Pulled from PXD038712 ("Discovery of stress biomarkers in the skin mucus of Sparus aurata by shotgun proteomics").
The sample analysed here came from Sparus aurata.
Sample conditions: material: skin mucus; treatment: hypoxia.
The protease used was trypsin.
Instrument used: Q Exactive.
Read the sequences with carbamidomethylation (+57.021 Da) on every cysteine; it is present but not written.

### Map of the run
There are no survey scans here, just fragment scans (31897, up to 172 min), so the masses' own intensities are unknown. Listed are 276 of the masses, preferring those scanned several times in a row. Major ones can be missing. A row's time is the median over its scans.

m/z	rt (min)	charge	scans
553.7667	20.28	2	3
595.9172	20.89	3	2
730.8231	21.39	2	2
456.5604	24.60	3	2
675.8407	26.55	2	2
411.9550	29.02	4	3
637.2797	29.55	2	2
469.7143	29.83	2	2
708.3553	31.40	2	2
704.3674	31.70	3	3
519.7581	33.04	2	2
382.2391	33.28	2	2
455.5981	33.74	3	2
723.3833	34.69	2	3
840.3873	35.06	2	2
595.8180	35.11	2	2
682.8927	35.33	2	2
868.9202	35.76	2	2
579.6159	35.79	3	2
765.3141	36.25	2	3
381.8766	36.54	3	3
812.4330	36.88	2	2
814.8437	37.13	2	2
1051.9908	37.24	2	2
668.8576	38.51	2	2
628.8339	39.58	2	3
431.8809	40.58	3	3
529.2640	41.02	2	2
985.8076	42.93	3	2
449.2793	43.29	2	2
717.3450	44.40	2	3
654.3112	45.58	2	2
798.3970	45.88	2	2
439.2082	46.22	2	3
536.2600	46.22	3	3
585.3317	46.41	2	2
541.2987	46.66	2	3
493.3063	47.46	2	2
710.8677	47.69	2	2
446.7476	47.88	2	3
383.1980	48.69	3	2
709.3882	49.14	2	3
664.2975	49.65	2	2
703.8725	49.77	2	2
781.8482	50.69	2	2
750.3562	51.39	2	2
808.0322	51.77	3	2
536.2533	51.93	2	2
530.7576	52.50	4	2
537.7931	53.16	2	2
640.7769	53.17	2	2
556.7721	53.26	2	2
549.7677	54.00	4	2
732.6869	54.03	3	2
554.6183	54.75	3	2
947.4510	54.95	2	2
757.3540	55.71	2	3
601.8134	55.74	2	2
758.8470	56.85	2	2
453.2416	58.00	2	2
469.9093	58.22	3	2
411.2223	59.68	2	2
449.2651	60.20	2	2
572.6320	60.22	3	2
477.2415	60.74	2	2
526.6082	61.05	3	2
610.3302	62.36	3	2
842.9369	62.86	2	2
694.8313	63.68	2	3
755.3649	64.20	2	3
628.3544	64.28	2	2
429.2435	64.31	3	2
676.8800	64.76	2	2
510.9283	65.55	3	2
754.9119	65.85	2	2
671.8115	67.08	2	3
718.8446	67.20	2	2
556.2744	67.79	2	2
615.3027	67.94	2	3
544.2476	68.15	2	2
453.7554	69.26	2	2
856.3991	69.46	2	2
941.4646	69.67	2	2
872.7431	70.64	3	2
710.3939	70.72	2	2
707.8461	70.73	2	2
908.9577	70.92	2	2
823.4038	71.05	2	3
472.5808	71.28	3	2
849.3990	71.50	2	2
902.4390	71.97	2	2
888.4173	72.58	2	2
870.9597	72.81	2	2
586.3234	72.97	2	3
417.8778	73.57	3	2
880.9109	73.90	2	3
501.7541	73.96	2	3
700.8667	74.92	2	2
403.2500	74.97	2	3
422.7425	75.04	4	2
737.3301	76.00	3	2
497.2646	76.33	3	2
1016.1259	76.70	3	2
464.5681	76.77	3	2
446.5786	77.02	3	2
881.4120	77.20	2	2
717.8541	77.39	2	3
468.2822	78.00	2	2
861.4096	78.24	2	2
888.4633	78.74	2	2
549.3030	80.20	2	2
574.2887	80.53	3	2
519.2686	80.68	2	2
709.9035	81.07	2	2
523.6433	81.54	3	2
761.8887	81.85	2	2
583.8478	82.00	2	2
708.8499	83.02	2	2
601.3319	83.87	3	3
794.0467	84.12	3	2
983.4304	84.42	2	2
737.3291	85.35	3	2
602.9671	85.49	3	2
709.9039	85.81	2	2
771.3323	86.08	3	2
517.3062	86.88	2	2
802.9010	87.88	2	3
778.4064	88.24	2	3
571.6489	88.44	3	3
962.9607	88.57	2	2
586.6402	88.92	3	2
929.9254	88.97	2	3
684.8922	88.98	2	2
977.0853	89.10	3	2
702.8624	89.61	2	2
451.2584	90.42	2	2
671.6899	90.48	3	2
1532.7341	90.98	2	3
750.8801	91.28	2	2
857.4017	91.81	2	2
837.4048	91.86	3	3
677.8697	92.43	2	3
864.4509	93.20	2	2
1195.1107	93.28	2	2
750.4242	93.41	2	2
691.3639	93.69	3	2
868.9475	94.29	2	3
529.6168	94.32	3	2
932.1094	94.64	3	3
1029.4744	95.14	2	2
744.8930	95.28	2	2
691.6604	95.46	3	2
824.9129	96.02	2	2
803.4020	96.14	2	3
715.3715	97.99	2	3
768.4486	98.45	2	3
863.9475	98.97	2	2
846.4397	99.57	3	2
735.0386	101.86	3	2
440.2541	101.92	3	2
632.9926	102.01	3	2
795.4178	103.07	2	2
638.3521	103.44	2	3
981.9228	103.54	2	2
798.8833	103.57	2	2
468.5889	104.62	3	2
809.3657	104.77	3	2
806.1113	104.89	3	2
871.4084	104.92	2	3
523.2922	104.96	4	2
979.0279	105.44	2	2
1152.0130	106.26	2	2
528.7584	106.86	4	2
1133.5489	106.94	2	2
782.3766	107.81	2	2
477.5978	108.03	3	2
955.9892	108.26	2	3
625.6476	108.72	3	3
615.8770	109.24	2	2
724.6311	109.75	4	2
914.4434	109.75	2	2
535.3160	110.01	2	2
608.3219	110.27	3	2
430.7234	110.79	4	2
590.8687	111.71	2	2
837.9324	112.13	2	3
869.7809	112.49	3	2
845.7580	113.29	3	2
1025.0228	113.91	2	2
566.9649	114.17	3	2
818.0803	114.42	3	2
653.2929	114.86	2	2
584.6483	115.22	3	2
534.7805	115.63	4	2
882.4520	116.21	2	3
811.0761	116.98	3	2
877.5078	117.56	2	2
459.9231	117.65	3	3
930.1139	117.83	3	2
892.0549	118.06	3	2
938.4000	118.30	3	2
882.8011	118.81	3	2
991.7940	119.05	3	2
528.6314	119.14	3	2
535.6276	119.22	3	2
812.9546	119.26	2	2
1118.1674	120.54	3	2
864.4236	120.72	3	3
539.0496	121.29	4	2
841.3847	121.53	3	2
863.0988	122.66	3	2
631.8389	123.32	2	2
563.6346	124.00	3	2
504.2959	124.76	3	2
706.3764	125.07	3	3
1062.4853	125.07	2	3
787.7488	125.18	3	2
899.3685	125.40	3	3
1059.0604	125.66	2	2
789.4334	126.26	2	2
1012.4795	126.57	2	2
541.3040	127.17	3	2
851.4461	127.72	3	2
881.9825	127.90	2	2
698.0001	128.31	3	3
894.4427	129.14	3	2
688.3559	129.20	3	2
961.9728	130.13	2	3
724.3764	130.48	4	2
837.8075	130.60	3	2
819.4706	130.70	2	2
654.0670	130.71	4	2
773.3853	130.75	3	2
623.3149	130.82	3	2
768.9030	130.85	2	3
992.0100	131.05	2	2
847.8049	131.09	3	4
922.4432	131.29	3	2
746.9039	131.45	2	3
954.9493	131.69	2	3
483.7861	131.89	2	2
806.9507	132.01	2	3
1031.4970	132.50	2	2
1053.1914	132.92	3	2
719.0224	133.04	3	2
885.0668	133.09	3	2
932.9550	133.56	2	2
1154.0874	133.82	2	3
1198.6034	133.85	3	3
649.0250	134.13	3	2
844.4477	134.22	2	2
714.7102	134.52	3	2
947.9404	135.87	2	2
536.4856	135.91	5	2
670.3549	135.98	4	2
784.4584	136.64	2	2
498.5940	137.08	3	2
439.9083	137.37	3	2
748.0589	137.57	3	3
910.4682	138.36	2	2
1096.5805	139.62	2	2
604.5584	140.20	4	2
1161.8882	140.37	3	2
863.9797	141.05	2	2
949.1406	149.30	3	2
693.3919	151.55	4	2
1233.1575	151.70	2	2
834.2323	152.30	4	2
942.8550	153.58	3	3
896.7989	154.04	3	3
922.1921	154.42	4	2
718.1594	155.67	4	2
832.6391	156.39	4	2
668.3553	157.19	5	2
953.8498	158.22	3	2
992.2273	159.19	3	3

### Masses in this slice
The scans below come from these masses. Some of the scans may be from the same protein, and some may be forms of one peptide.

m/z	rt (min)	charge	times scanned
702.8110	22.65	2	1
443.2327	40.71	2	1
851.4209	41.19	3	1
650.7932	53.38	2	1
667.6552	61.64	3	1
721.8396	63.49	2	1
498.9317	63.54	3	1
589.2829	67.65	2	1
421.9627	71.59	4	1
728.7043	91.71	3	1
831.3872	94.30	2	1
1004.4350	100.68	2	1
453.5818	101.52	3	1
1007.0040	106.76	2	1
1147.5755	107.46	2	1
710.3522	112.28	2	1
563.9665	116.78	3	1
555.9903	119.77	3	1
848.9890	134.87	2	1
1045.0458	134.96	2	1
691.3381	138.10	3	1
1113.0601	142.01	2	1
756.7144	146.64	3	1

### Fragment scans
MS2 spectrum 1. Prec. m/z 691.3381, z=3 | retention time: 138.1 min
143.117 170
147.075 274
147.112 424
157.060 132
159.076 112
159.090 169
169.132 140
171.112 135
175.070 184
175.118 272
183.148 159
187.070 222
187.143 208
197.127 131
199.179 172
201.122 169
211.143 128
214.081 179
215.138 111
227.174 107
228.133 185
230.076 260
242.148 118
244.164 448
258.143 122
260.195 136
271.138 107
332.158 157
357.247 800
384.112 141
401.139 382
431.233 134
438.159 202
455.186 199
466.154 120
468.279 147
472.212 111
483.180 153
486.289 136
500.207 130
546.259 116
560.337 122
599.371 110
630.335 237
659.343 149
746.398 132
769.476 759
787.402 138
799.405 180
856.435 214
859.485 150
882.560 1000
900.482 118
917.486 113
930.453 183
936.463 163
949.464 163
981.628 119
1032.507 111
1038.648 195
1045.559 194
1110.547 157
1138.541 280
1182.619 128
Proposed sequence: SSGEGNSSALHWLADLATQK [strong]
From: Lysine-specific demethylase (KDM3B, A0A671VC46)
Peak labels: 147.075 -> a2 | 147.112 -> y1 | 157.060 -> b2-H2O | 159.090 -> immonium W | 175.070 -> b2 | 214.081 -> b3-H2O | 258.143 -> y2-NH3 | 560.337 -> y5 | 746.398 -> y7 | 856.435 -> y16++ | 859.485 -> y8 | 949.464 -> y18++ | 1045.559 -> y9 | 1182.619 -> y10
Another precursor seems to contribute: DNNGVIGLLEPLK (2+), giving 230.076 -> b2 | 260.195 -> y2 | 357.247 -> y3 | 401.139 -> b4 | 486.289 -> y4 | 500.207 -> b5 | 599.371 -> y5 | 769.476 -> y7 | 882.560 -> y8 | 981.628 -> y9 | 1038.648 -> y10

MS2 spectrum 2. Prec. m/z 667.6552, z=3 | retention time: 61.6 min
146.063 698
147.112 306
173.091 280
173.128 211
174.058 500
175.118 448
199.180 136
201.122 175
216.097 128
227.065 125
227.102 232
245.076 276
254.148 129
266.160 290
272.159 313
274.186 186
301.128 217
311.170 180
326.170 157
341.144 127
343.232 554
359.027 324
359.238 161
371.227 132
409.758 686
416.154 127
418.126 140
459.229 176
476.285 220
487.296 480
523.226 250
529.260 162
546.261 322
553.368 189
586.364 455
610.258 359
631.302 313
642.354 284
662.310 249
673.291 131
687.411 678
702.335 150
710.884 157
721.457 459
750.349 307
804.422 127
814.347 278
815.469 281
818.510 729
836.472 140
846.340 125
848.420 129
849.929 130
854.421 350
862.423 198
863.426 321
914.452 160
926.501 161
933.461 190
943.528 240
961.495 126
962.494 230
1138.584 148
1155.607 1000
Proposed sequence: [+42.0106]-MEDYHKPDQQTVQALR [very strong]
From: Transketolase (TKT, A0A671VZ43)
Peak labels: 146.063 -> a1 | 174.058 -> b1 | 175.118 -> y1 | 341.144 -> internal PDQ | 359.238 -> y3 | 416.154 -> internal DYH | 418.126 -> b3 | 487.296 -> y4 | 586.364 -> y5 | 642.354 -> y11++ | 687.411 -> y6 | 710.884 -> y12++ | 815.469 -> y7 | 846.340 -> b6 | 849.929 -> y14++ | 914.452 -> y15++ | 926.501 -> y8-NH3 | 943.528 -> y8 | 1138.584 -> y10-NH3 | 1155.607 -> y10

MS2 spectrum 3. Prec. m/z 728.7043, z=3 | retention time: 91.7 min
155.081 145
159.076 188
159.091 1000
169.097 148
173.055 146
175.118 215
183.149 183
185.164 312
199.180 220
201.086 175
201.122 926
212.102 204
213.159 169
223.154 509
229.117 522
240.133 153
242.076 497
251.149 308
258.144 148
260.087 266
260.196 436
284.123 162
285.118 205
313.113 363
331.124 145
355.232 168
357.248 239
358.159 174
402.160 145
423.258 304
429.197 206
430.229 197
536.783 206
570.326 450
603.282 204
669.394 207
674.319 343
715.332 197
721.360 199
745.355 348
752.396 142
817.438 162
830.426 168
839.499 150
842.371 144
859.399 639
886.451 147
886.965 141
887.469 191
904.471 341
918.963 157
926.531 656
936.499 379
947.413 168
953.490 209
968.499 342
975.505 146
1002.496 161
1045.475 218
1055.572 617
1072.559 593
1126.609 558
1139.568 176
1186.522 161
Proposed sequence: ILQYYAVTCPASDQVQTVK [strong]
From: Myosin Ic, paralog b (MYO1C, A0A671Y6T2)
Peak labels: 199.180 -> a2 | 355.232 -> b3 | 536.783 -> y10++ | 752.396 -> b6 | 817.438 -> y7 | 904.471 -> y8 | 975.505 -> y9 | 1072.559 -> y10

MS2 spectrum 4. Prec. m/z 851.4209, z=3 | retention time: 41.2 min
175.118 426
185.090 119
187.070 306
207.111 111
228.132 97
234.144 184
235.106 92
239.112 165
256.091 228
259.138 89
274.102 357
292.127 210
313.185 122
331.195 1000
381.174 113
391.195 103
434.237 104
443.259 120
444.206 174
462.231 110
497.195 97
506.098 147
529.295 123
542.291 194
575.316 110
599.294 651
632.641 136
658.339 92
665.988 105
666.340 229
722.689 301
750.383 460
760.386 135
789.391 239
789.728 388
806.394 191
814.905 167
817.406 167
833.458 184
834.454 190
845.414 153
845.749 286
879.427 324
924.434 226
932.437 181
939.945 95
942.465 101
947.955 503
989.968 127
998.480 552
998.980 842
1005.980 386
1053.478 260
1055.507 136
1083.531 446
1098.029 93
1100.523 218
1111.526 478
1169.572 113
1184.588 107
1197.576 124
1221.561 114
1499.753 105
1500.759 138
Proposed sequence: GESLGITHEEPAPHRPTSNPNPSK [very strong]
From: Cysteine and glycine-rich protein 1 (CSRP1, A0A671WEY6)
Peak labels: 185.090 -> internal PS | 187.070 -> b2 | 234.144 -> y2 | 239.112 -> internal TH | 256.091 -> b3-H2O | 274.102 -> b3 | 313.185 -> y3-H2O | 331.195 -> y3 | 444.206 -> b5 | 462.231 -> y9-H2O++ | 497.195 -> internal THEE | 542.291 -> y5 | 658.339 -> b7 | 666.340 -> y12++ | 750.383 -> y14++ | 760.386 -> y21+++ | 789.391 -> y22+++ | 789.728 -> y22+++ 13C | 806.394 -> b15++ | 814.905 -> y15++ | 845.414 -> parent-H2O+++ | 845.749 -> parent-H2O+++ 13C | 879.427 -> y16++ | 924.434 -> b9 | 939.945 -> b18-H2O++ | 947.955 -> y17++ | 989.968 -> y18-NH3++ | 998.480 -> y18++ | 998.980 -> y18++ 13C | 1005.980 -> b19++ | 1053.478 -> b10 | 1083.531 -> y20++ | 1111.526 -> b21++ | 1221.561 -> b12 | 1499.753 -> y14 | 1500.759 -> y14 13C

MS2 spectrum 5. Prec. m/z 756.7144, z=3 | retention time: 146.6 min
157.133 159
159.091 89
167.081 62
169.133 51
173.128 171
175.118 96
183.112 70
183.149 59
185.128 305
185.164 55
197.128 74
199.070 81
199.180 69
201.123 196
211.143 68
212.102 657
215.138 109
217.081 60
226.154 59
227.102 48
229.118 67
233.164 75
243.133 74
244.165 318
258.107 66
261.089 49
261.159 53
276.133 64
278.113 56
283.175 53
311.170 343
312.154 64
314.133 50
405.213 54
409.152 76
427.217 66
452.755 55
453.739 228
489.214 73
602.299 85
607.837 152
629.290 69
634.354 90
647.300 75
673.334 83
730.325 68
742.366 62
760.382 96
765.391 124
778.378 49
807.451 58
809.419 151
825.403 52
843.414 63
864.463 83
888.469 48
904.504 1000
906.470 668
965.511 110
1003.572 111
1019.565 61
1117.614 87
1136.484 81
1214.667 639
Proposed sequence: ELFQELSCEIIPPYMIASK [strong]
From: Actin-like protein 6A (ACTL6A, A0A671Z003)
Peak labels: 201.123 -> y4-NH3++ | 215.138 -> a2 | 243.133 -> b2 | 405.213 -> y7++ | 453.739 -> y8++ | 489.214 -> internal PPYM | 602.299 -> internal PPYMI | 629.290 -> b5-H2O | 647.300 -> b5 | 673.334 -> internal PPYMIA | 742.366 -> b6-H2O | 760.382 -> b6 | 809.419 -> y7 | 888.469 -> y8-H2O | 906.470 -> y8 | 1136.484 -> b9
Another precursor seems to contribute: ALIPNVPFQMLLR (2+), giving 175.118 -> y1 | 185.128 -> b2 | 807.451 -> y6 | 904.504 -> y7 | 1003.572 -> y8 | 1117.614 -> y9 | 1214.667 -> y10

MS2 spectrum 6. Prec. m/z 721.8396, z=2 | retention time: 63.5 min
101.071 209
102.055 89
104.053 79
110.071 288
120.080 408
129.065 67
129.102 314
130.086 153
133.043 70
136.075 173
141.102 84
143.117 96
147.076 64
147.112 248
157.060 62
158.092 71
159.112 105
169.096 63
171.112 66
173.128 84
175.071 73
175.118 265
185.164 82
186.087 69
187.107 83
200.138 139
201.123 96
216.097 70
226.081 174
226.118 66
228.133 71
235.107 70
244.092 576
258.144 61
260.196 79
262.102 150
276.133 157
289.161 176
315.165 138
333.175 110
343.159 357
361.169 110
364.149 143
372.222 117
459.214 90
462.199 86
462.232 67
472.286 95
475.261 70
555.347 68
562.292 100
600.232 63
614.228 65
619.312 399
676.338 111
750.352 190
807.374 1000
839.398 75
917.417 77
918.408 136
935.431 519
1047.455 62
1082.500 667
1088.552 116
Proposed sequence: SSSVFQGMGSSVGGR [very strong]
From: Lysine-specific demethylase (KDM3B, A0A671VC46)
Peak labels: 101.071 -> immonium Q | 104.053 -> immonium M | 120.080 -> immonium F | 147.076 -> a2 | 157.060 -> b2-H2O | 158.092 -> y1-NH3 | 159.112 -> internal SV-CO | 169.096 -> internal SV-H2O | 175.071 -> b2 | 175.118 -> y1 | 186.087 -> internal QG | 187.107 -> internal SV | 244.092 -> b3-H2O | 262.102 -> b3 | 276.133 -> internal FQ | 289.161 -> y3 | 333.175 -> a4 | 343.159 -> b4-H2O | 361.169 -> b4 | 459.214 -> y10-H2O++ | 462.232 -> internal SVFQ | 475.261 -> y5 | 562.292 -> y6 | 619.312 -> y7 | 750.352 -> y8 | 807.374 -> y9 | 917.417 -> y10-H2O | 918.408 -> y10-NH3 | 935.431 -> y10 | 1082.500 -> y11

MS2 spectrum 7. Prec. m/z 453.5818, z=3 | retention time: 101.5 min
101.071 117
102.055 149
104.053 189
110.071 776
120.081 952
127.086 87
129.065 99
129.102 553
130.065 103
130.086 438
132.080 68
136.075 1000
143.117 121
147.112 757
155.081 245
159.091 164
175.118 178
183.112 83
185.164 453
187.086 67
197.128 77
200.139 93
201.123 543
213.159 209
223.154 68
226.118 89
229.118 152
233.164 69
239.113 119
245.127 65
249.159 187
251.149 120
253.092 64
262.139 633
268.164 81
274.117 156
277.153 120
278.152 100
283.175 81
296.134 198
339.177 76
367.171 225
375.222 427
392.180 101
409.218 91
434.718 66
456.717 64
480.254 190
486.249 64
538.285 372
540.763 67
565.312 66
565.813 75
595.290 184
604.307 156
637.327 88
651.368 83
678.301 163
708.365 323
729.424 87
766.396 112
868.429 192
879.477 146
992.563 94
Proposed sequence: AGTHILDLYLDK [very strong]
From: Tumor necrosis factor receptor type 1-associated DEATH domain protein (TRADD, A0A2R2YUP0)
Peak labels: 101.071 -> a2 | 110.071 -> immonium H | 129.065 -> b2 | 129.102 -> y1-H2O | 130.086 -> y1-NH3 | 136.075 -> immonium Y | 147.112 -> y1 | 201.123 -> internal LD-CO | 223.154 -> internal HI-CO | 229.118 -> internal LD | 239.113 -> internal TH | 249.159 -> internal LY-CO | 251.149 -> internal HI | 262.139 -> y2 | 277.153 -> internal LY | 296.134 -> internal GTH | 339.177 -> a4 | 367.171 -> b4 | 375.222 -> y3 | 392.180 -> internal DLY | 409.218 -> internal GTHI | 480.254 -> b5 | 538.285 -> y4 | 565.312 -> y9++ | 565.813 -> y9++ 13C | 651.368 -> y5 | 708.365 -> b7 | 766.396 -> y6 | 879.477 -> y7 | 992.563 -> y8

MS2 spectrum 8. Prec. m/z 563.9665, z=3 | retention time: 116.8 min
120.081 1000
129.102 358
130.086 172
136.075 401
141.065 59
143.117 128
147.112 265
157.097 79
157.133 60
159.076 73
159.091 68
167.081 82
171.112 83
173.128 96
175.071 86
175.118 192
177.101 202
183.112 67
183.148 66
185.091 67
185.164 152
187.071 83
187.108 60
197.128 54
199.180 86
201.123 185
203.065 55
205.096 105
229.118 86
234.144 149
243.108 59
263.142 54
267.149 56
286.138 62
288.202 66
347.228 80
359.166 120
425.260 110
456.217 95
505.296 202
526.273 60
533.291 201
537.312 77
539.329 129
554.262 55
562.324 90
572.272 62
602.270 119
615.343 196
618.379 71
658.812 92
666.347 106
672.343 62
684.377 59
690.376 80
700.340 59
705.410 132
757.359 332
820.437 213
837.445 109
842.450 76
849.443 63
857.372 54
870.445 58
Proposed sequence: DSRPPFGLDSLSALSK [very strong]
From: Lysine-specific demethylase (KDM3B, A0A671VC46)
Peak labels: 120.081 -> immonium F | 129.102 -> y1-H2O | 130.086 -> y1-NH3 | 141.065 -> internal SA-H2O | 143.117 -> internal GL-CO | 147.112 -> y1 | 159.076 -> internal SA | 171.112 -> internal GL | 175.071 -> a2 | 177.101 -> internal FG-CO | 201.123 -> y4-NH3++ | 203.065 -> b2 | 205.096 -> internal FG | 229.118 -> internal LD | 234.144 -> y2 | 286.138 -> internal GLD | 347.228 -> y3 | 359.166 -> b3 | 456.217 -> b4 | 505.296 -> y5 | 618.379 -> y6 | 672.343 -> a6 | 700.340 -> b6 | 705.410 -> y7 | 757.359 -> b7 | 820.437 -> y8 | 842.450 -> a8 | 870.445 -> b8

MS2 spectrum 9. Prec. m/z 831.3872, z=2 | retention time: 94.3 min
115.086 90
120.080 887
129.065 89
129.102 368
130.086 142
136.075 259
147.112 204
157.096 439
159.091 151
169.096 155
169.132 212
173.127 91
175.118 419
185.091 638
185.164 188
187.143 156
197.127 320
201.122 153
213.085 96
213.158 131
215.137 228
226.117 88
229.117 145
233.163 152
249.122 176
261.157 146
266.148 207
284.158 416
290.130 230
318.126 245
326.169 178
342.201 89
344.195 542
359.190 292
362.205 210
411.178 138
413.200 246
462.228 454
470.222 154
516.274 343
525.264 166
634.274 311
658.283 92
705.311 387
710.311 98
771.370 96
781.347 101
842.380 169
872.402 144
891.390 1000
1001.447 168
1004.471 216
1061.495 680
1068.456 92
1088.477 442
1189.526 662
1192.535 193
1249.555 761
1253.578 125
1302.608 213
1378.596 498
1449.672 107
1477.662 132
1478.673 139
Proposed sequence: SPVEGMGIWAGDSAER [very strong]
From: Lysine-specific demethylase (KDM3B, A0A671VC46)
Peak labels: 129.065 -> internal AG | 157.096 -> a2 | 159.091 -> immonium W | 169.132 -> internal PV-CO | 175.118 -> y1 | 185.091 -> b2 | 197.127 -> internal PV | 201.122 -> internal VE-CO | 229.117 -> internal VE | 266.148 -> b3-H2O | 284.158 -> b3 | 326.169 -> internal PVE | 413.200 -> b4 | 462.228 -> y4 | 470.222 -> b5 | 634.274 -> y6 | 658.283 -> b7 | 705.311 -> y7 | 771.370 -> b8 | 891.390 -> y8 | 1004.471 -> y9 | 1061.495 -> y10 | 1192.535 -> y11 | 1249.555 -> y12 | 1378.596 -> y13 | 1477.662 -> y14 | 1478.673 -> y14 13C

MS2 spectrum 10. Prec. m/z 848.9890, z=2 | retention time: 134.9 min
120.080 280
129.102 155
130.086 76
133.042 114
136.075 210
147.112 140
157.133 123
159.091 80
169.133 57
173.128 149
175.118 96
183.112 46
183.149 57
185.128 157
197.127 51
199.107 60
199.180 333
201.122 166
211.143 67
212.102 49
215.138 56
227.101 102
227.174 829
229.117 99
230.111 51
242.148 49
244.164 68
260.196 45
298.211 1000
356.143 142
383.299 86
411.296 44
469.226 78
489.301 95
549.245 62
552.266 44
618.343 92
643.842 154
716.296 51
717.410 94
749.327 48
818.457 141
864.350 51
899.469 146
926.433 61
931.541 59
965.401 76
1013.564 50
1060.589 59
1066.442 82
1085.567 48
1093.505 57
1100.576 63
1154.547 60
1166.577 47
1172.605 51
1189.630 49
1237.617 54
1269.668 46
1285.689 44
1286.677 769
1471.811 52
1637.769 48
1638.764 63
Proposed sequence: LLALPEELTVETQLK [very strong]
From: Tumor necrosis factor receptor type 1-associated DEATH domain protein (TRADD, A0A2R2YUP0)
Peak labels: 129.102 -> y1-H2O | 130.086 -> y1-NH3 | 147.112 -> y1 | 157.133 -> internal LA-CO | 173.128 -> internal TV-CO | 183.112 -> internal TV-H2O | 183.149 -> internal LP-CO | 185.128 -> internal LA | 197.127 -> internal LT-H2O | 199.107 -> internal PE-CO | 199.180 -> a2 | 201.122 -> internal TV | 211.143 -> internal LP | 212.102 -> internal TQ-H2O | 215.138 -> internal LT | 227.101 -> internal PE | 227.174 -> b2 | 229.117 -> internal VE | 230.111 -> internal TQ | 242.148 -> internal QL | 260.196 -> y2 | 298.211 -> b3 | 356.143 -> internal PEE | 383.299 -> a4 | 411.296 -> b4 | 469.226 -> internal LPEE | 489.301 -> y4 | 618.343 -> y5 | 643.842 -> y11++ | 717.410 -> y6 | 818.457 -> y7 | 931.541 -> y8 | 1060.589 -> y9 | 1172.605 -> y10-NH3 | 1189.630 -> y10 | 1286.677 -> y11

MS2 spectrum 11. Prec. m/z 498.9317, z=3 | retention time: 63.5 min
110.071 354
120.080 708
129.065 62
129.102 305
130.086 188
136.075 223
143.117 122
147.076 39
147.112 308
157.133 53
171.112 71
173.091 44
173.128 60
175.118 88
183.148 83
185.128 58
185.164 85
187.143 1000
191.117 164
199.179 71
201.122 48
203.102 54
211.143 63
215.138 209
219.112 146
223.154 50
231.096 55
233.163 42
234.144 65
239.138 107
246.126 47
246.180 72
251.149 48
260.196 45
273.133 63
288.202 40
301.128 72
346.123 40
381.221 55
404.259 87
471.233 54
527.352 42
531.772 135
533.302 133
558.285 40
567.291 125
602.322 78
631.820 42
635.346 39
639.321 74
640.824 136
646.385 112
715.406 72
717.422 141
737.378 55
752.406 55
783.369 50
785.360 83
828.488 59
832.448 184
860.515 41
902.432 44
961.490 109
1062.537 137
Proposed sequence: TLFATEDALETRK [very strong]
From: Myosin Ic, paralog b (MYO1C, A0A671Y6T2)
Peak labels: 120.080 -> immonium F | 129.102 -> y1-H2O | 130.086 -> y1-NH3 | 147.112 -> y1 | 157.133 -> internal AL-CO | 173.091 -> internal AT | 185.128 -> internal AL | 187.143 -> a2 | 191.117 -> internal FA-CO | 203.102 -> internal TE-CO | 215.138 -> b2 | 219.112 -> internal FA | 231.096 -> internal TE | 346.123 -> internal TED | 404.259 -> y3 | 531.772 -> y9++ | 533.302 -> y4 | 558.285 -> y10-H2O++ | 567.291 -> y10++ | 631.820 -> y11-H2O++ | 640.824 -> y11++ | 646.385 -> y5 | 717.422 -> y6 | 832.448 -> y7 | 961.490 -> y8 | 1062.537 -> y9

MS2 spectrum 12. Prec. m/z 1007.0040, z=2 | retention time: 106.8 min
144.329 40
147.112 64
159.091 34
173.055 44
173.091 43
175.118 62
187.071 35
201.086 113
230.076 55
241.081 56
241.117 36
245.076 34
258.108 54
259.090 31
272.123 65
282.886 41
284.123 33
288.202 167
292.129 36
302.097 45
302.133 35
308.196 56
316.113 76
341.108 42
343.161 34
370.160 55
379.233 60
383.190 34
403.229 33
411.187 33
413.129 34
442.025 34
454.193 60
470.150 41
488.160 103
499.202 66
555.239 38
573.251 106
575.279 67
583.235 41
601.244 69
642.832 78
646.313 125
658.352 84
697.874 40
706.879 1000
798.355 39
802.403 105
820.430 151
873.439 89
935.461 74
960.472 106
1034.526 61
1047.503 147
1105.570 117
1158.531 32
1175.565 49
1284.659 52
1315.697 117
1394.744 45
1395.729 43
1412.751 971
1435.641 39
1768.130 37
Proposed sequence: GDEEGIPPIAVDMSGLREK [very strong]
From: Lymphocyte cytosolic protein 1 (L-plastin) (LCP1, A0A671TQQ4)
Peak labels: 147.112 -> y1 | 173.055 -> b2 | 187.071 -> internal EG | 241.081 -> internal EE-H2O | 245.076 -> internal DE | 259.090 -> internal EE | 302.097 -> b3 | 308.196 -> internal IPP | 316.113 -> internal EEG | 379.233 -> internal PPIA | 413.129 -> b4-H2O | 470.150 -> b5-H2O | 488.160 -> b5 | 573.251 -> a6 | 583.235 -> b6-H2O | 601.244 -> b6 | 658.352 -> y12++ | 697.874 -> y13-H2O++ | 706.879 -> y13++ | 820.430 -> y7 | 935.461 -> y8 | 1034.526 -> y9 | 1105.570 -> y10 | 1315.697 -> y12 | 1394.744 -> y13-H2O | 1395.729 -> y13-NH3 | 1412.751 -> y13

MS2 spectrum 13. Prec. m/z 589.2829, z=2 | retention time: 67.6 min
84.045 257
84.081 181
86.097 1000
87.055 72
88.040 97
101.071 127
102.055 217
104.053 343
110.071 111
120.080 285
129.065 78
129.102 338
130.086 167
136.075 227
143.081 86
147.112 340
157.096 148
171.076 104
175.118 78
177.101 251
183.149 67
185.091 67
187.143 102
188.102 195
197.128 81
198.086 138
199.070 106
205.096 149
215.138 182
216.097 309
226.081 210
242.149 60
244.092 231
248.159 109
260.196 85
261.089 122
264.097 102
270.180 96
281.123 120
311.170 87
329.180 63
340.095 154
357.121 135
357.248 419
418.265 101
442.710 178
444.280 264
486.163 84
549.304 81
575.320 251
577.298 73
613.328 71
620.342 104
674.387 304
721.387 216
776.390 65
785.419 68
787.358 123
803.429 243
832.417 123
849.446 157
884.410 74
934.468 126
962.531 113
Proposed sequence: ENMEVMSPLK [very strong]
From: Actin-like protein 6A (ACTL6A, A0A671Z003)
Peak labels: 84.045 -> immonium E-H2O | 84.081 -> immonium K-NH3 | 86.097 -> immonium L/I | 87.055 -> immonium N | 102.055 -> a1 | 104.053 -> immonium M | 129.102 -> y1-H2O | 130.086 -> y1-NH3 | 147.112 -> y1 | 157.096 -> internal SP-CO | 185.091 -> internal SP | 216.097 -> a2 | 226.081 -> b2-H2O | 244.092 -> b2 | 260.196 -> y2 | 261.089 -> internal ME | 329.180 -> y6-NH3++ | 357.121 -> b3-H2O | 357.248 -> y3 | 444.280 -> y4 | 486.163 -> b4-H2O | 575.320 -> y5 | 674.387 -> y6 | 785.419 -> y7-H2O | 803.429 -> y7 | 934.468 -> y8
Another precursor seems to contribute: NTLQTAMGLTK (2+), giving 248.159 -> y2 | 418.265 -> y4 | 549.304 -> y5 | 620.342 -> y6 | 721.387 -> y7 | 849.446 -> y8 | 962.531 -> y9

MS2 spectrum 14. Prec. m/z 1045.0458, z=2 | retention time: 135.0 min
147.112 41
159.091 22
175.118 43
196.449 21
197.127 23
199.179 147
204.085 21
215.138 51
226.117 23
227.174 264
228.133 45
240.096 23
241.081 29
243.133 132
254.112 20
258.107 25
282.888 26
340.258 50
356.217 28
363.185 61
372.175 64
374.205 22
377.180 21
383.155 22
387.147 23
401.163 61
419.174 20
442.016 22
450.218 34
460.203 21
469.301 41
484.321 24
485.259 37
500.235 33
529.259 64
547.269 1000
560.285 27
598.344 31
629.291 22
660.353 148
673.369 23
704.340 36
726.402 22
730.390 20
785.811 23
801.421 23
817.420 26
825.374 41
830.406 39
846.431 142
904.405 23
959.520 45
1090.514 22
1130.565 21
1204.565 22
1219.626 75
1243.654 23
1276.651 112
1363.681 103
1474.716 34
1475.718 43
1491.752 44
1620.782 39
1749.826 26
Proposed sequence: LIIEEQSGPYIWIPSSEK [very strong]
From: Discs large MAGUK scaffold protein 3 (DLG3, A0A671UMS3)
Peak labels: 147.112 -> y1 | 159.091 -> immonium W | 199.179 -> a2 | 215.138 -> internal IE-CO | 227.174 -> b2 | 240.096 -> internal EQ-H2O | 243.133 -> internal IE | 258.107 -> internal EQ | 340.258 -> b3 | 356.217 -> internal IIE | 363.185 -> y3 | 372.175 -> internal IEE | 374.205 -> internal PYI | 387.147 -> internal EEQ | 401.163 -> internal PSSE | 450.218 -> y4 | 469.301 -> b4 | 485.259 -> internal IIEE | 500.235 -> internal IEEQ | 529.259 -> y5-H2O | 547.269 -> y5 | 560.285 -> internal PYIW | 598.344 -> b5 | 660.353 -> y6 | 673.369 -> internal PYIWI | 726.402 -> b6 | 846.431 -> y7 | 959.520 -> y8 | 1130.565 -> b10 | 1219.626 -> y10 | 1243.654 -> b11 | 1276.651 -> y11 | 1363.681 -> y12 | 1474.716 -> y13-NH3 | 1475.718 -> y13-NH3 13C | 1491.752 -> y13 | 1620.782 -> y14 | 1749.826 -> y15

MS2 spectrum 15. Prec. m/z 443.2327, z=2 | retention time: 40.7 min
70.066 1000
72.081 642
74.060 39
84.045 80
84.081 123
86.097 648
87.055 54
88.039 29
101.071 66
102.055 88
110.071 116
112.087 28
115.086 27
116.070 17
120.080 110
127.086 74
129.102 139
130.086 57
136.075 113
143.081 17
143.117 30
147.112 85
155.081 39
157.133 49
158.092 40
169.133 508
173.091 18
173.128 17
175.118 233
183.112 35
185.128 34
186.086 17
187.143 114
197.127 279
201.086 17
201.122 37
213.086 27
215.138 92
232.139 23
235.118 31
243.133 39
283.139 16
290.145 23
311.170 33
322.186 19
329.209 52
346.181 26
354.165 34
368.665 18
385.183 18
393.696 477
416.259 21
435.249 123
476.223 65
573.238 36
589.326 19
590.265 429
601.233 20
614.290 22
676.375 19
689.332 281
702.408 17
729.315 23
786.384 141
Proposed sequence: VPVNWDR [very strong]
From: Lymphocyte cytosolic protein 1 (L-plastin) (LCP1, A0A671TQQ4)
Peak labels: 70.066 -> immonium P | 72.081 -> immonium V | 87.055 -> immonium N | 88.039 -> immonium D | 112.087 -> immonium R-NH3 | 158.092 -> y1-NH3 | 169.133 -> a2 | 175.118 -> y1 | 197.127 -> b2 | 290.145 -> y2 | 311.170 -> internal PVN | 385.183 -> y6-NH3++ | 393.696 -> y6++ | 476.223 -> y3 | 573.238 -> y4-NH3 | 590.265 -> y4 | 689.332 -> y5 | 786.384 -> y6

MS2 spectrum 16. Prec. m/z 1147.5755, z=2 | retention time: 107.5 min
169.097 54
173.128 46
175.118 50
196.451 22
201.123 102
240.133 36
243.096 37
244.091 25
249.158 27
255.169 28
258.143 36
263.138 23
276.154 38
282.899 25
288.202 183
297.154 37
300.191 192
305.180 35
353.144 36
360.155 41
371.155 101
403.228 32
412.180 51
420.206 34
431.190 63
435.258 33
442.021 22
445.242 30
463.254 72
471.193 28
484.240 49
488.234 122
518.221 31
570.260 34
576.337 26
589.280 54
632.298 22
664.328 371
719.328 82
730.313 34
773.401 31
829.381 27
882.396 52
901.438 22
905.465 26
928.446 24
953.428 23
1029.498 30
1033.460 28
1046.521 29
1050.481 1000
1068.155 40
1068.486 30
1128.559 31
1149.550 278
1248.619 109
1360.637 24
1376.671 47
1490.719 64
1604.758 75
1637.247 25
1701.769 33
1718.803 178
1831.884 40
Proposed sequence: SLVYINNNQVVPAYSNDDLR [very strong]
From: Mucin-2-like (A0A671WQB2)
Peak labels: 169.097 -> internal PA | 173.128 -> a2 | 175.118 -> y1 | 201.123 -> b2 | 263.138 -> internal VY | 288.202 -> y2 | 300.191 -> b3 | 403.228 -> y3 | 435.258 -> a4 | 445.242 -> b4-H2O | 463.254 -> b4 | 471.193 -> internal NNNQ | 576.337 -> b5 | 632.298 -> y5 | 719.328 -> y6 | 882.396 -> y7 | 901.438 -> b8-NH3 | 953.428 -> y8 | 1029.498 -> b9-NH3 | 1033.460 -> y9-NH3 | 1046.521 -> b9 | 1050.481 -> y9 | 1128.559 -> b10-NH3 | 1149.550 -> y10 | 1248.619 -> y11 | 1376.671 -> y12 | 1490.719 -> y13 | 1604.758 -> y14 | 1701.769 -> y15-NH3 | 1718.803 -> y15 | 1831.884 -> y16

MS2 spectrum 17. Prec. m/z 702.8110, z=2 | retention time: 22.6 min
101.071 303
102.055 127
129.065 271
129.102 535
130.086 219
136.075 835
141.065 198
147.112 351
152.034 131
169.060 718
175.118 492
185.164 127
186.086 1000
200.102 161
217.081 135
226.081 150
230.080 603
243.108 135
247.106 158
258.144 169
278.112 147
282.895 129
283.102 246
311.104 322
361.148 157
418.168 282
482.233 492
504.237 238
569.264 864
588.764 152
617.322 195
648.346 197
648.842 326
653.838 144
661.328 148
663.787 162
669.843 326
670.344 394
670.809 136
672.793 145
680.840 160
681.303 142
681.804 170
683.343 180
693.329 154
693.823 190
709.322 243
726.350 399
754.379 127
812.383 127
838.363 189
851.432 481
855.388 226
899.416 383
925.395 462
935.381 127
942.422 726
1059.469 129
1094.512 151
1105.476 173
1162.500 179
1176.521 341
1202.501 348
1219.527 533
Proposed sequence: YM[+15.9949]ENPHLNNEK [very strong]
From: Methyltransferase-like protein 27 (LOC115591624, A0A671UQD7)
Peak labels: 102.055 -> immonium E | 129.102 -> y1-H2O | 130.086 -> y1-NH3 | 136.075 -> immonium Y | 147.112 -> y1 | 247.106 -> b2-CH4SO | 258.144 -> y2-H2O | 311.104 -> b2 | 504.237 -> y4 | 617.322 -> y5 | 670.809 -> parent-CH4SO++ | 754.379 -> y6 | 851.432 -> y7 | 1094.512 -> y9

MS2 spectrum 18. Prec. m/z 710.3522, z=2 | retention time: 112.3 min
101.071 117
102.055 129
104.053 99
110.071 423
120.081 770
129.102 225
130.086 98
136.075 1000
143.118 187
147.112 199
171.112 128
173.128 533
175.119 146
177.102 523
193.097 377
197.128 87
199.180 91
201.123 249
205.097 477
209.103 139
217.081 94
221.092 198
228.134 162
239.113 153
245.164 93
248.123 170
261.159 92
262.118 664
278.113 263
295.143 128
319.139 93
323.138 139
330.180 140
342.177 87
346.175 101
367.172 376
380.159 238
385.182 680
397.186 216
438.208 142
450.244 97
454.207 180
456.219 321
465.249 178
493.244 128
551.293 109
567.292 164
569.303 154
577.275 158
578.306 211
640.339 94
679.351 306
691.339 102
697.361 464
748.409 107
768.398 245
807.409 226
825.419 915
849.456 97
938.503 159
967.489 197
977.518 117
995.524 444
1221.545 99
Proposed sequence: GFGYGLGAGALAHTQ [very strong]
From: Cysteine and glycine-rich protein 1 (CSRP1, A0A671WEY6)
Peak labels: 101.071 -> immonium Q | 110.071 -> immonium H | 120.081 -> immonium F | 136.075 -> immonium Y | 143.118 -> internal GL-CO | 171.112 -> internal GL | 177.102 -> a2 | 193.097 -> internal GY-CO | 205.097 -> b2 | 209.103 -> internal AH | 221.092 -> internal GY | 228.134 -> internal GLG | 239.113 -> internal HT | 248.123 -> y2 | 262.118 -> b3 | 278.113 -> internal GYG | 367.172 -> y3-H2O | 385.182 -> y3 | 438.208 -> y4-H2O | 456.219 -> y4 | 551.293 -> y5-H2O | 569.303 -> y5 | 577.275 -> b6-H2O | 640.339 -> y6 | 679.351 -> y7-H2O | 697.361 -> y7 | 768.398 -> y8 | 807.409 -> y9-H2O | 825.419 -> y9 | 938.503 -> y10 | 977.518 -> y11-H2O | 995.524 -> y11

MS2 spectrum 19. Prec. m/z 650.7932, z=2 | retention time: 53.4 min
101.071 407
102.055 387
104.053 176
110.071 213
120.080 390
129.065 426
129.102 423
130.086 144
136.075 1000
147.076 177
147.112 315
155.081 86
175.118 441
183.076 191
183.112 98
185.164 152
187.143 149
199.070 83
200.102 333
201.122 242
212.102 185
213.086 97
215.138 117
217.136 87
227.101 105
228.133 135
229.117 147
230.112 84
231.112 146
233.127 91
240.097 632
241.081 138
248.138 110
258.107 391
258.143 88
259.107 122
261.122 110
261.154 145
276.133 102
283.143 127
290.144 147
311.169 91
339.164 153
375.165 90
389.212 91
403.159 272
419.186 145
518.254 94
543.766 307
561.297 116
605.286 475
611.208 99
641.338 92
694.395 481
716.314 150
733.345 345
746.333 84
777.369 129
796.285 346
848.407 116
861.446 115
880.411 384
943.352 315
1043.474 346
Proposed sequence: EQYFQSVEDR [very strong]
From: Succinate dehydrogenase [ubiquinone] iron-sulfur subunit, mitochondrial (SDHB, A0A671VKF0)
Peak labels: 101.071 -> immonium Q | 102.055 -> a1 | 120.080 -> immonium F | 136.075 -> immonium Y | 175.118 -> y1 | 201.122 -> internal VE-CO | 229.117 -> internal VE | 230.112 -> a2 | 240.097 -> b2-H2O | 241.081 -> b2-NH3 | 248.138 -> internal FQ-CO | 258.107 -> b2 | 276.133 -> internal FQ | 290.144 -> y2 | 403.159 -> b3-H2O | 419.186 -> y3 | 518.254 -> y4 | 605.286 -> y5 | 716.314 -> y6-NH3 | 733.345 -> y6 | 880.411 -> y7 | 1043.474 -> y8
Another precursor seems to contribute: EQVEPYVQQASETANQK (3+), giving 147.112 -> y1 | 389.212 -> y3 | 561.297 -> y5 | 746.333 -> b6 | 777.369 -> y7 | 848.407 -> y8

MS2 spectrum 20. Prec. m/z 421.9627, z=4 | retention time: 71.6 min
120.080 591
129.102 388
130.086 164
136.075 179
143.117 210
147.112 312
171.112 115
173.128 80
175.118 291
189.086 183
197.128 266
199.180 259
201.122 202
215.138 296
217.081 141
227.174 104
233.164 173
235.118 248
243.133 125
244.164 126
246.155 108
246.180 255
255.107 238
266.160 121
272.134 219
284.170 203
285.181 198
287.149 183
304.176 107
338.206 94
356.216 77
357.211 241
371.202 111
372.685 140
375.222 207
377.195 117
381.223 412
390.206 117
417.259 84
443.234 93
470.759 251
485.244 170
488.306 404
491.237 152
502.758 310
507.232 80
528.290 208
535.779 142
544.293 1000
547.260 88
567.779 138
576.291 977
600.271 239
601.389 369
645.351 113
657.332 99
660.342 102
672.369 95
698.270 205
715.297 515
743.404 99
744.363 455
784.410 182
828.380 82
Proposed sequence: DRVNDDLISEFPHK [very strong]
From: Discs large MAGUK scaffold protein 3 (DLG3, A0A671UMS3)
Peak labels: 120.080 -> immonium F | 129.102 -> y1-H2O | 130.086 -> y1-NH3 | 147.112 -> y1 | 255.107 -> b2-NH3 | 266.160 -> y2-H2O | 272.134 -> b2 | 284.170 -> y2 | 371.202 -> b3 | 372.685 -> y6++ | 381.223 -> y3 | 485.244 -> b4 | 528.290 -> y4 | 600.271 -> b5 | 657.332 -> y5 | 698.270 -> b6-NH3 | 715.297 -> b6 | 744.363 -> y6 | 828.380 -> b7

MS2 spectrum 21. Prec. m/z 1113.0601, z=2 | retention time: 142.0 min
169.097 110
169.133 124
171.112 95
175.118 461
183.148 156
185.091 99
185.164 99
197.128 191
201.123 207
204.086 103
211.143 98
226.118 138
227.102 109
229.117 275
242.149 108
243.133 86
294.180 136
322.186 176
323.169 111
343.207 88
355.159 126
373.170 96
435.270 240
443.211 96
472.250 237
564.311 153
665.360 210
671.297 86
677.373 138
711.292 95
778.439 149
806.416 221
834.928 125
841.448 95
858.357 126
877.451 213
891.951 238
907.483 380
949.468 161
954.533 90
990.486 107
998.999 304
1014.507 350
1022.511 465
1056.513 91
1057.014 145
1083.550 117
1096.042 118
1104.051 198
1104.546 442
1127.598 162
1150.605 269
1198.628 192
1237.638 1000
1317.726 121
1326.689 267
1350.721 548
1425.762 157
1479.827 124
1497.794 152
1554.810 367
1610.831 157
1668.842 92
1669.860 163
Proposed sequence: IDVDNNGFISKDELTELFR [very strong]
From: Lymphocyte cytosolic protein 1 (L-plastin) (LCP1, A0A671TQQ4)
Peak labels: 175.118 -> y1 | 201.123 -> a2 | 229.117 -> b2 | 243.133 -> internal EL | 322.186 -> y2 | 355.159 -> internal KDE-H2O | 373.170 -> internal KDE | 435.270 -> y3 | 443.211 -> b4 | 564.311 -> y4 | 665.360 -> y5 | 671.297 -> b6 | 711.292 -> b7-NH3 | 778.439 -> y6 | 834.928 -> y14++ | 858.357 -> b8-NH3 | 891.951 -> y15++ | 907.483 -> y7 | 949.468 -> y16++ | 990.486 -> y17-NH3++ | 998.999 -> y17++ | 1022.511 -> y8 | 1056.513 -> y18++ | 1057.014 -> y18++ 13C | 1104.051 -> parent-H2O++ | 1104.546 -> parent-NH3++ | 1150.605 -> y9 | 1237.638 -> y10 | 1350.721 -> y11 | 1497.794 -> y12 | 1554.810 -> y13 | 1668.842 -> y14

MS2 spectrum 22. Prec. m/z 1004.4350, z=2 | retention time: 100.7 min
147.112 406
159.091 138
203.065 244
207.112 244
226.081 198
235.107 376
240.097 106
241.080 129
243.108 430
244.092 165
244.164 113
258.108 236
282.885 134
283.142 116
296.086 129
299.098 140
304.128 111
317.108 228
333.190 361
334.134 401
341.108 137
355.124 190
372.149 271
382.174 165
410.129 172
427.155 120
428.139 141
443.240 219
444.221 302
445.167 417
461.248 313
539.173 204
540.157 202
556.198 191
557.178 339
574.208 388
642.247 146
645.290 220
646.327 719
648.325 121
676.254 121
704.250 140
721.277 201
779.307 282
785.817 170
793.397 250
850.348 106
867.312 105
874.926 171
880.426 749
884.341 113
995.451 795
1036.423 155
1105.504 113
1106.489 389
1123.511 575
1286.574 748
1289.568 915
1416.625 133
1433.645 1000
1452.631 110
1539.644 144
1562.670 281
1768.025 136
Proposed sequence: AYFSSYPGVWAHGDYCK [very strong]
From: Acetoacetyl-CoA synthetase (AACS, A0A671VLG2)
Peak labels: 147.112 -> y1 | 159.091 -> immonium W | 207.112 -> a2 | 235.107 -> b2 | 382.174 -> b3 | 642.247 -> y5 | 645.290 -> y11++ | 648.325 -> internal PGVWAH | 779.307 -> y6 | 850.348 -> y7 | 1036.423 -> y8 | 1289.568 -> y11 | 1452.631 -> y12
Another precursor seems to contribute: SDNQEFYQDSFGQQWK (2+), giving 203.065 -> b2 | 317.108 -> b3 | 333.190 -> y2 | 445.167 -> b4 | 461.248 -> y3 | 574.208 -> b5 | 646.327 -> y5 | 721.277 -> b6 | 793.397 -> y6 | 880.426 -> y7 | 884.341 -> b7 | 995.451 -> y8 | 1123.511 -> y9 | 1286.574 -> y10 | 1433.645 -> y11

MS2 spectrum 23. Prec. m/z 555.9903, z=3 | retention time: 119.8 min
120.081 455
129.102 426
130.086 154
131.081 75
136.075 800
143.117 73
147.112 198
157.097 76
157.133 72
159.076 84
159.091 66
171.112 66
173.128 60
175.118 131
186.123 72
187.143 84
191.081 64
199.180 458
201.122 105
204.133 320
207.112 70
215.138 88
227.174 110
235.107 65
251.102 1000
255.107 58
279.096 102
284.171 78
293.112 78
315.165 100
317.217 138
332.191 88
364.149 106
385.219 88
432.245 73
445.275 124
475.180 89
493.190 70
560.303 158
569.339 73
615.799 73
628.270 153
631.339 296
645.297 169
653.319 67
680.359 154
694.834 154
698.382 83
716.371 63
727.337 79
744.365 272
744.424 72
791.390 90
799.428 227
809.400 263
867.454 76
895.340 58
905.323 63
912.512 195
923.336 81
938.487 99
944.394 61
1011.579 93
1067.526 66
Proposed sequence: LLGVNGTVLTEALTHK [very strong]
From: Myosin Ic, paralog b (MYO1C, A0A671Y6T2)
Peak labels: 129.102 -> y1-H2O | 130.086 -> y1-NH3 | 147.112 -> y1 | 199.180 -> a2 | 227.174 -> b2 | 284.171 -> y2 | 385.219 -> y3 | 569.339 -> y5 | 698.382 -> y6 | 799.428 -> y7 | 912.512 -> y8 | 1011.579 -> y9
Another precursor seems to contribute: KWDTNVIETFDIGK (3+), giving 204.133 -> y2 | 317.217 -> y3 | 432.245 -> y4 | 645.297 -> b5 | 680.359 -> y6 | 744.365 -> b6 | 809.400 -> y7

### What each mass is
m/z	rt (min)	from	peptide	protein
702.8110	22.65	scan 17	YM[+15.9949]ENPHLNNEK	Methyltransferase-like protein 27 (A0A671UQD7)
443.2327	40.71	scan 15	VPVNWDR	LCP1
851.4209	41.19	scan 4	GESLGITHEEPAPHRPTSNPNPSK	CSRP1
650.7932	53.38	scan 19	EQYFQSVEDR	SDHB
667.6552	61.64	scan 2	[+42.0106]-MEDYHKPDQQTVQALR	TKT
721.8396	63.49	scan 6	SSSVFQGMGSSVGGR	KDM3B
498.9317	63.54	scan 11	TLFATEDALETRK	MYO1C
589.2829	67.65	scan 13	ENMEVMSPLK	ACTL6A
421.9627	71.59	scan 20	DRVNDDLISEFPHK	DLG3
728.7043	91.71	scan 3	ILQYYAVTCPASDQVQTVK	MYO1C
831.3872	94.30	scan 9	SPVEGMGIWAGDSAER	KDM3B
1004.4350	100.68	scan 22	AYFSSYPGVWAHGDYCK	AACS
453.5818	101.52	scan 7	AGTHILDLYLDK	TRADD
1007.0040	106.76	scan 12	GDEEGIPPIAVDMSGLREK	LCP1
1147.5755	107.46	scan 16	SLVYINNNQVVPAYSNDDLR	Mucin-2-like (A0A671WQB2)
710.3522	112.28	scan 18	GFGYGLGAGALAHTQ	CSRP1
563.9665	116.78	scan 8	DSRPPFGLDSLSALSK	KDM3B
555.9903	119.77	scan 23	LLGVNGTVLTEALTHK	MYO1C
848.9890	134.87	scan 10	LLALPEELTVETQLK	TRADD
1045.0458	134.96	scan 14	LIIEEQSGPYIWIPSSEK	DLG3
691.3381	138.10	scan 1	SSGEGNSSALHWLADLATQK	KDM3B
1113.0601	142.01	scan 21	IDVDNNGFISKDELTELFR	LCP1
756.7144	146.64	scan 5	ELFQELSCEIIPPYMIASK	ACTL6A

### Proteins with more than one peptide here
- Scans 1, 6, 8 and 9: 4 peptides of Lysine-specific demethylase (KDM3B, A0A671VC46). These scans cover residues 312-327, 627-641, 1234-1253 and 1271-1286 of its 1791 residues.
- Scans 3, 11 and 23: 3 peptides of Myosin Ic, paralog b (MYO1C, A0A671Y6T2). These scans cover residues 195-213, 382-397 and 760-772 of its 1108 residues.
- Scans 4 and 18: 2 peptides of Cysteine and glycine-rich protein 1 (CSRP1, A0A671WEY6). These scans cover residues 84-107 and 179-193 of its 193 residues.
- Scans 5 and 13: 2 peptides of Actin-like protein 6A (ACTL6A, A0A671Z003). These scans cover residues 80-89 and 208-226 of its 429 residues.
- Scans 7 and 10: 2 peptides of Tumor necrosis factor receptor type 1-associated DEATH domain protein (TRADD, A0A2R2YUP0). These scans cover residues 107-133 of its 293 residues.
- Scans 12, 15 and 21: 3 peptides of Lymphocyte cytosolic protein 1 (L-plastin) (LCP1, A0A671TQQ4). These scans cover residues 22-40, 304-322 and 429-435 of its 508 residues.
- Scans 14 and 20: 2 peptides of Discs large MAGUK scaffold protein 3 (DLG3, A0A671UMS3). These scans cover residues 708-721 and 869-886 of its 887 residues.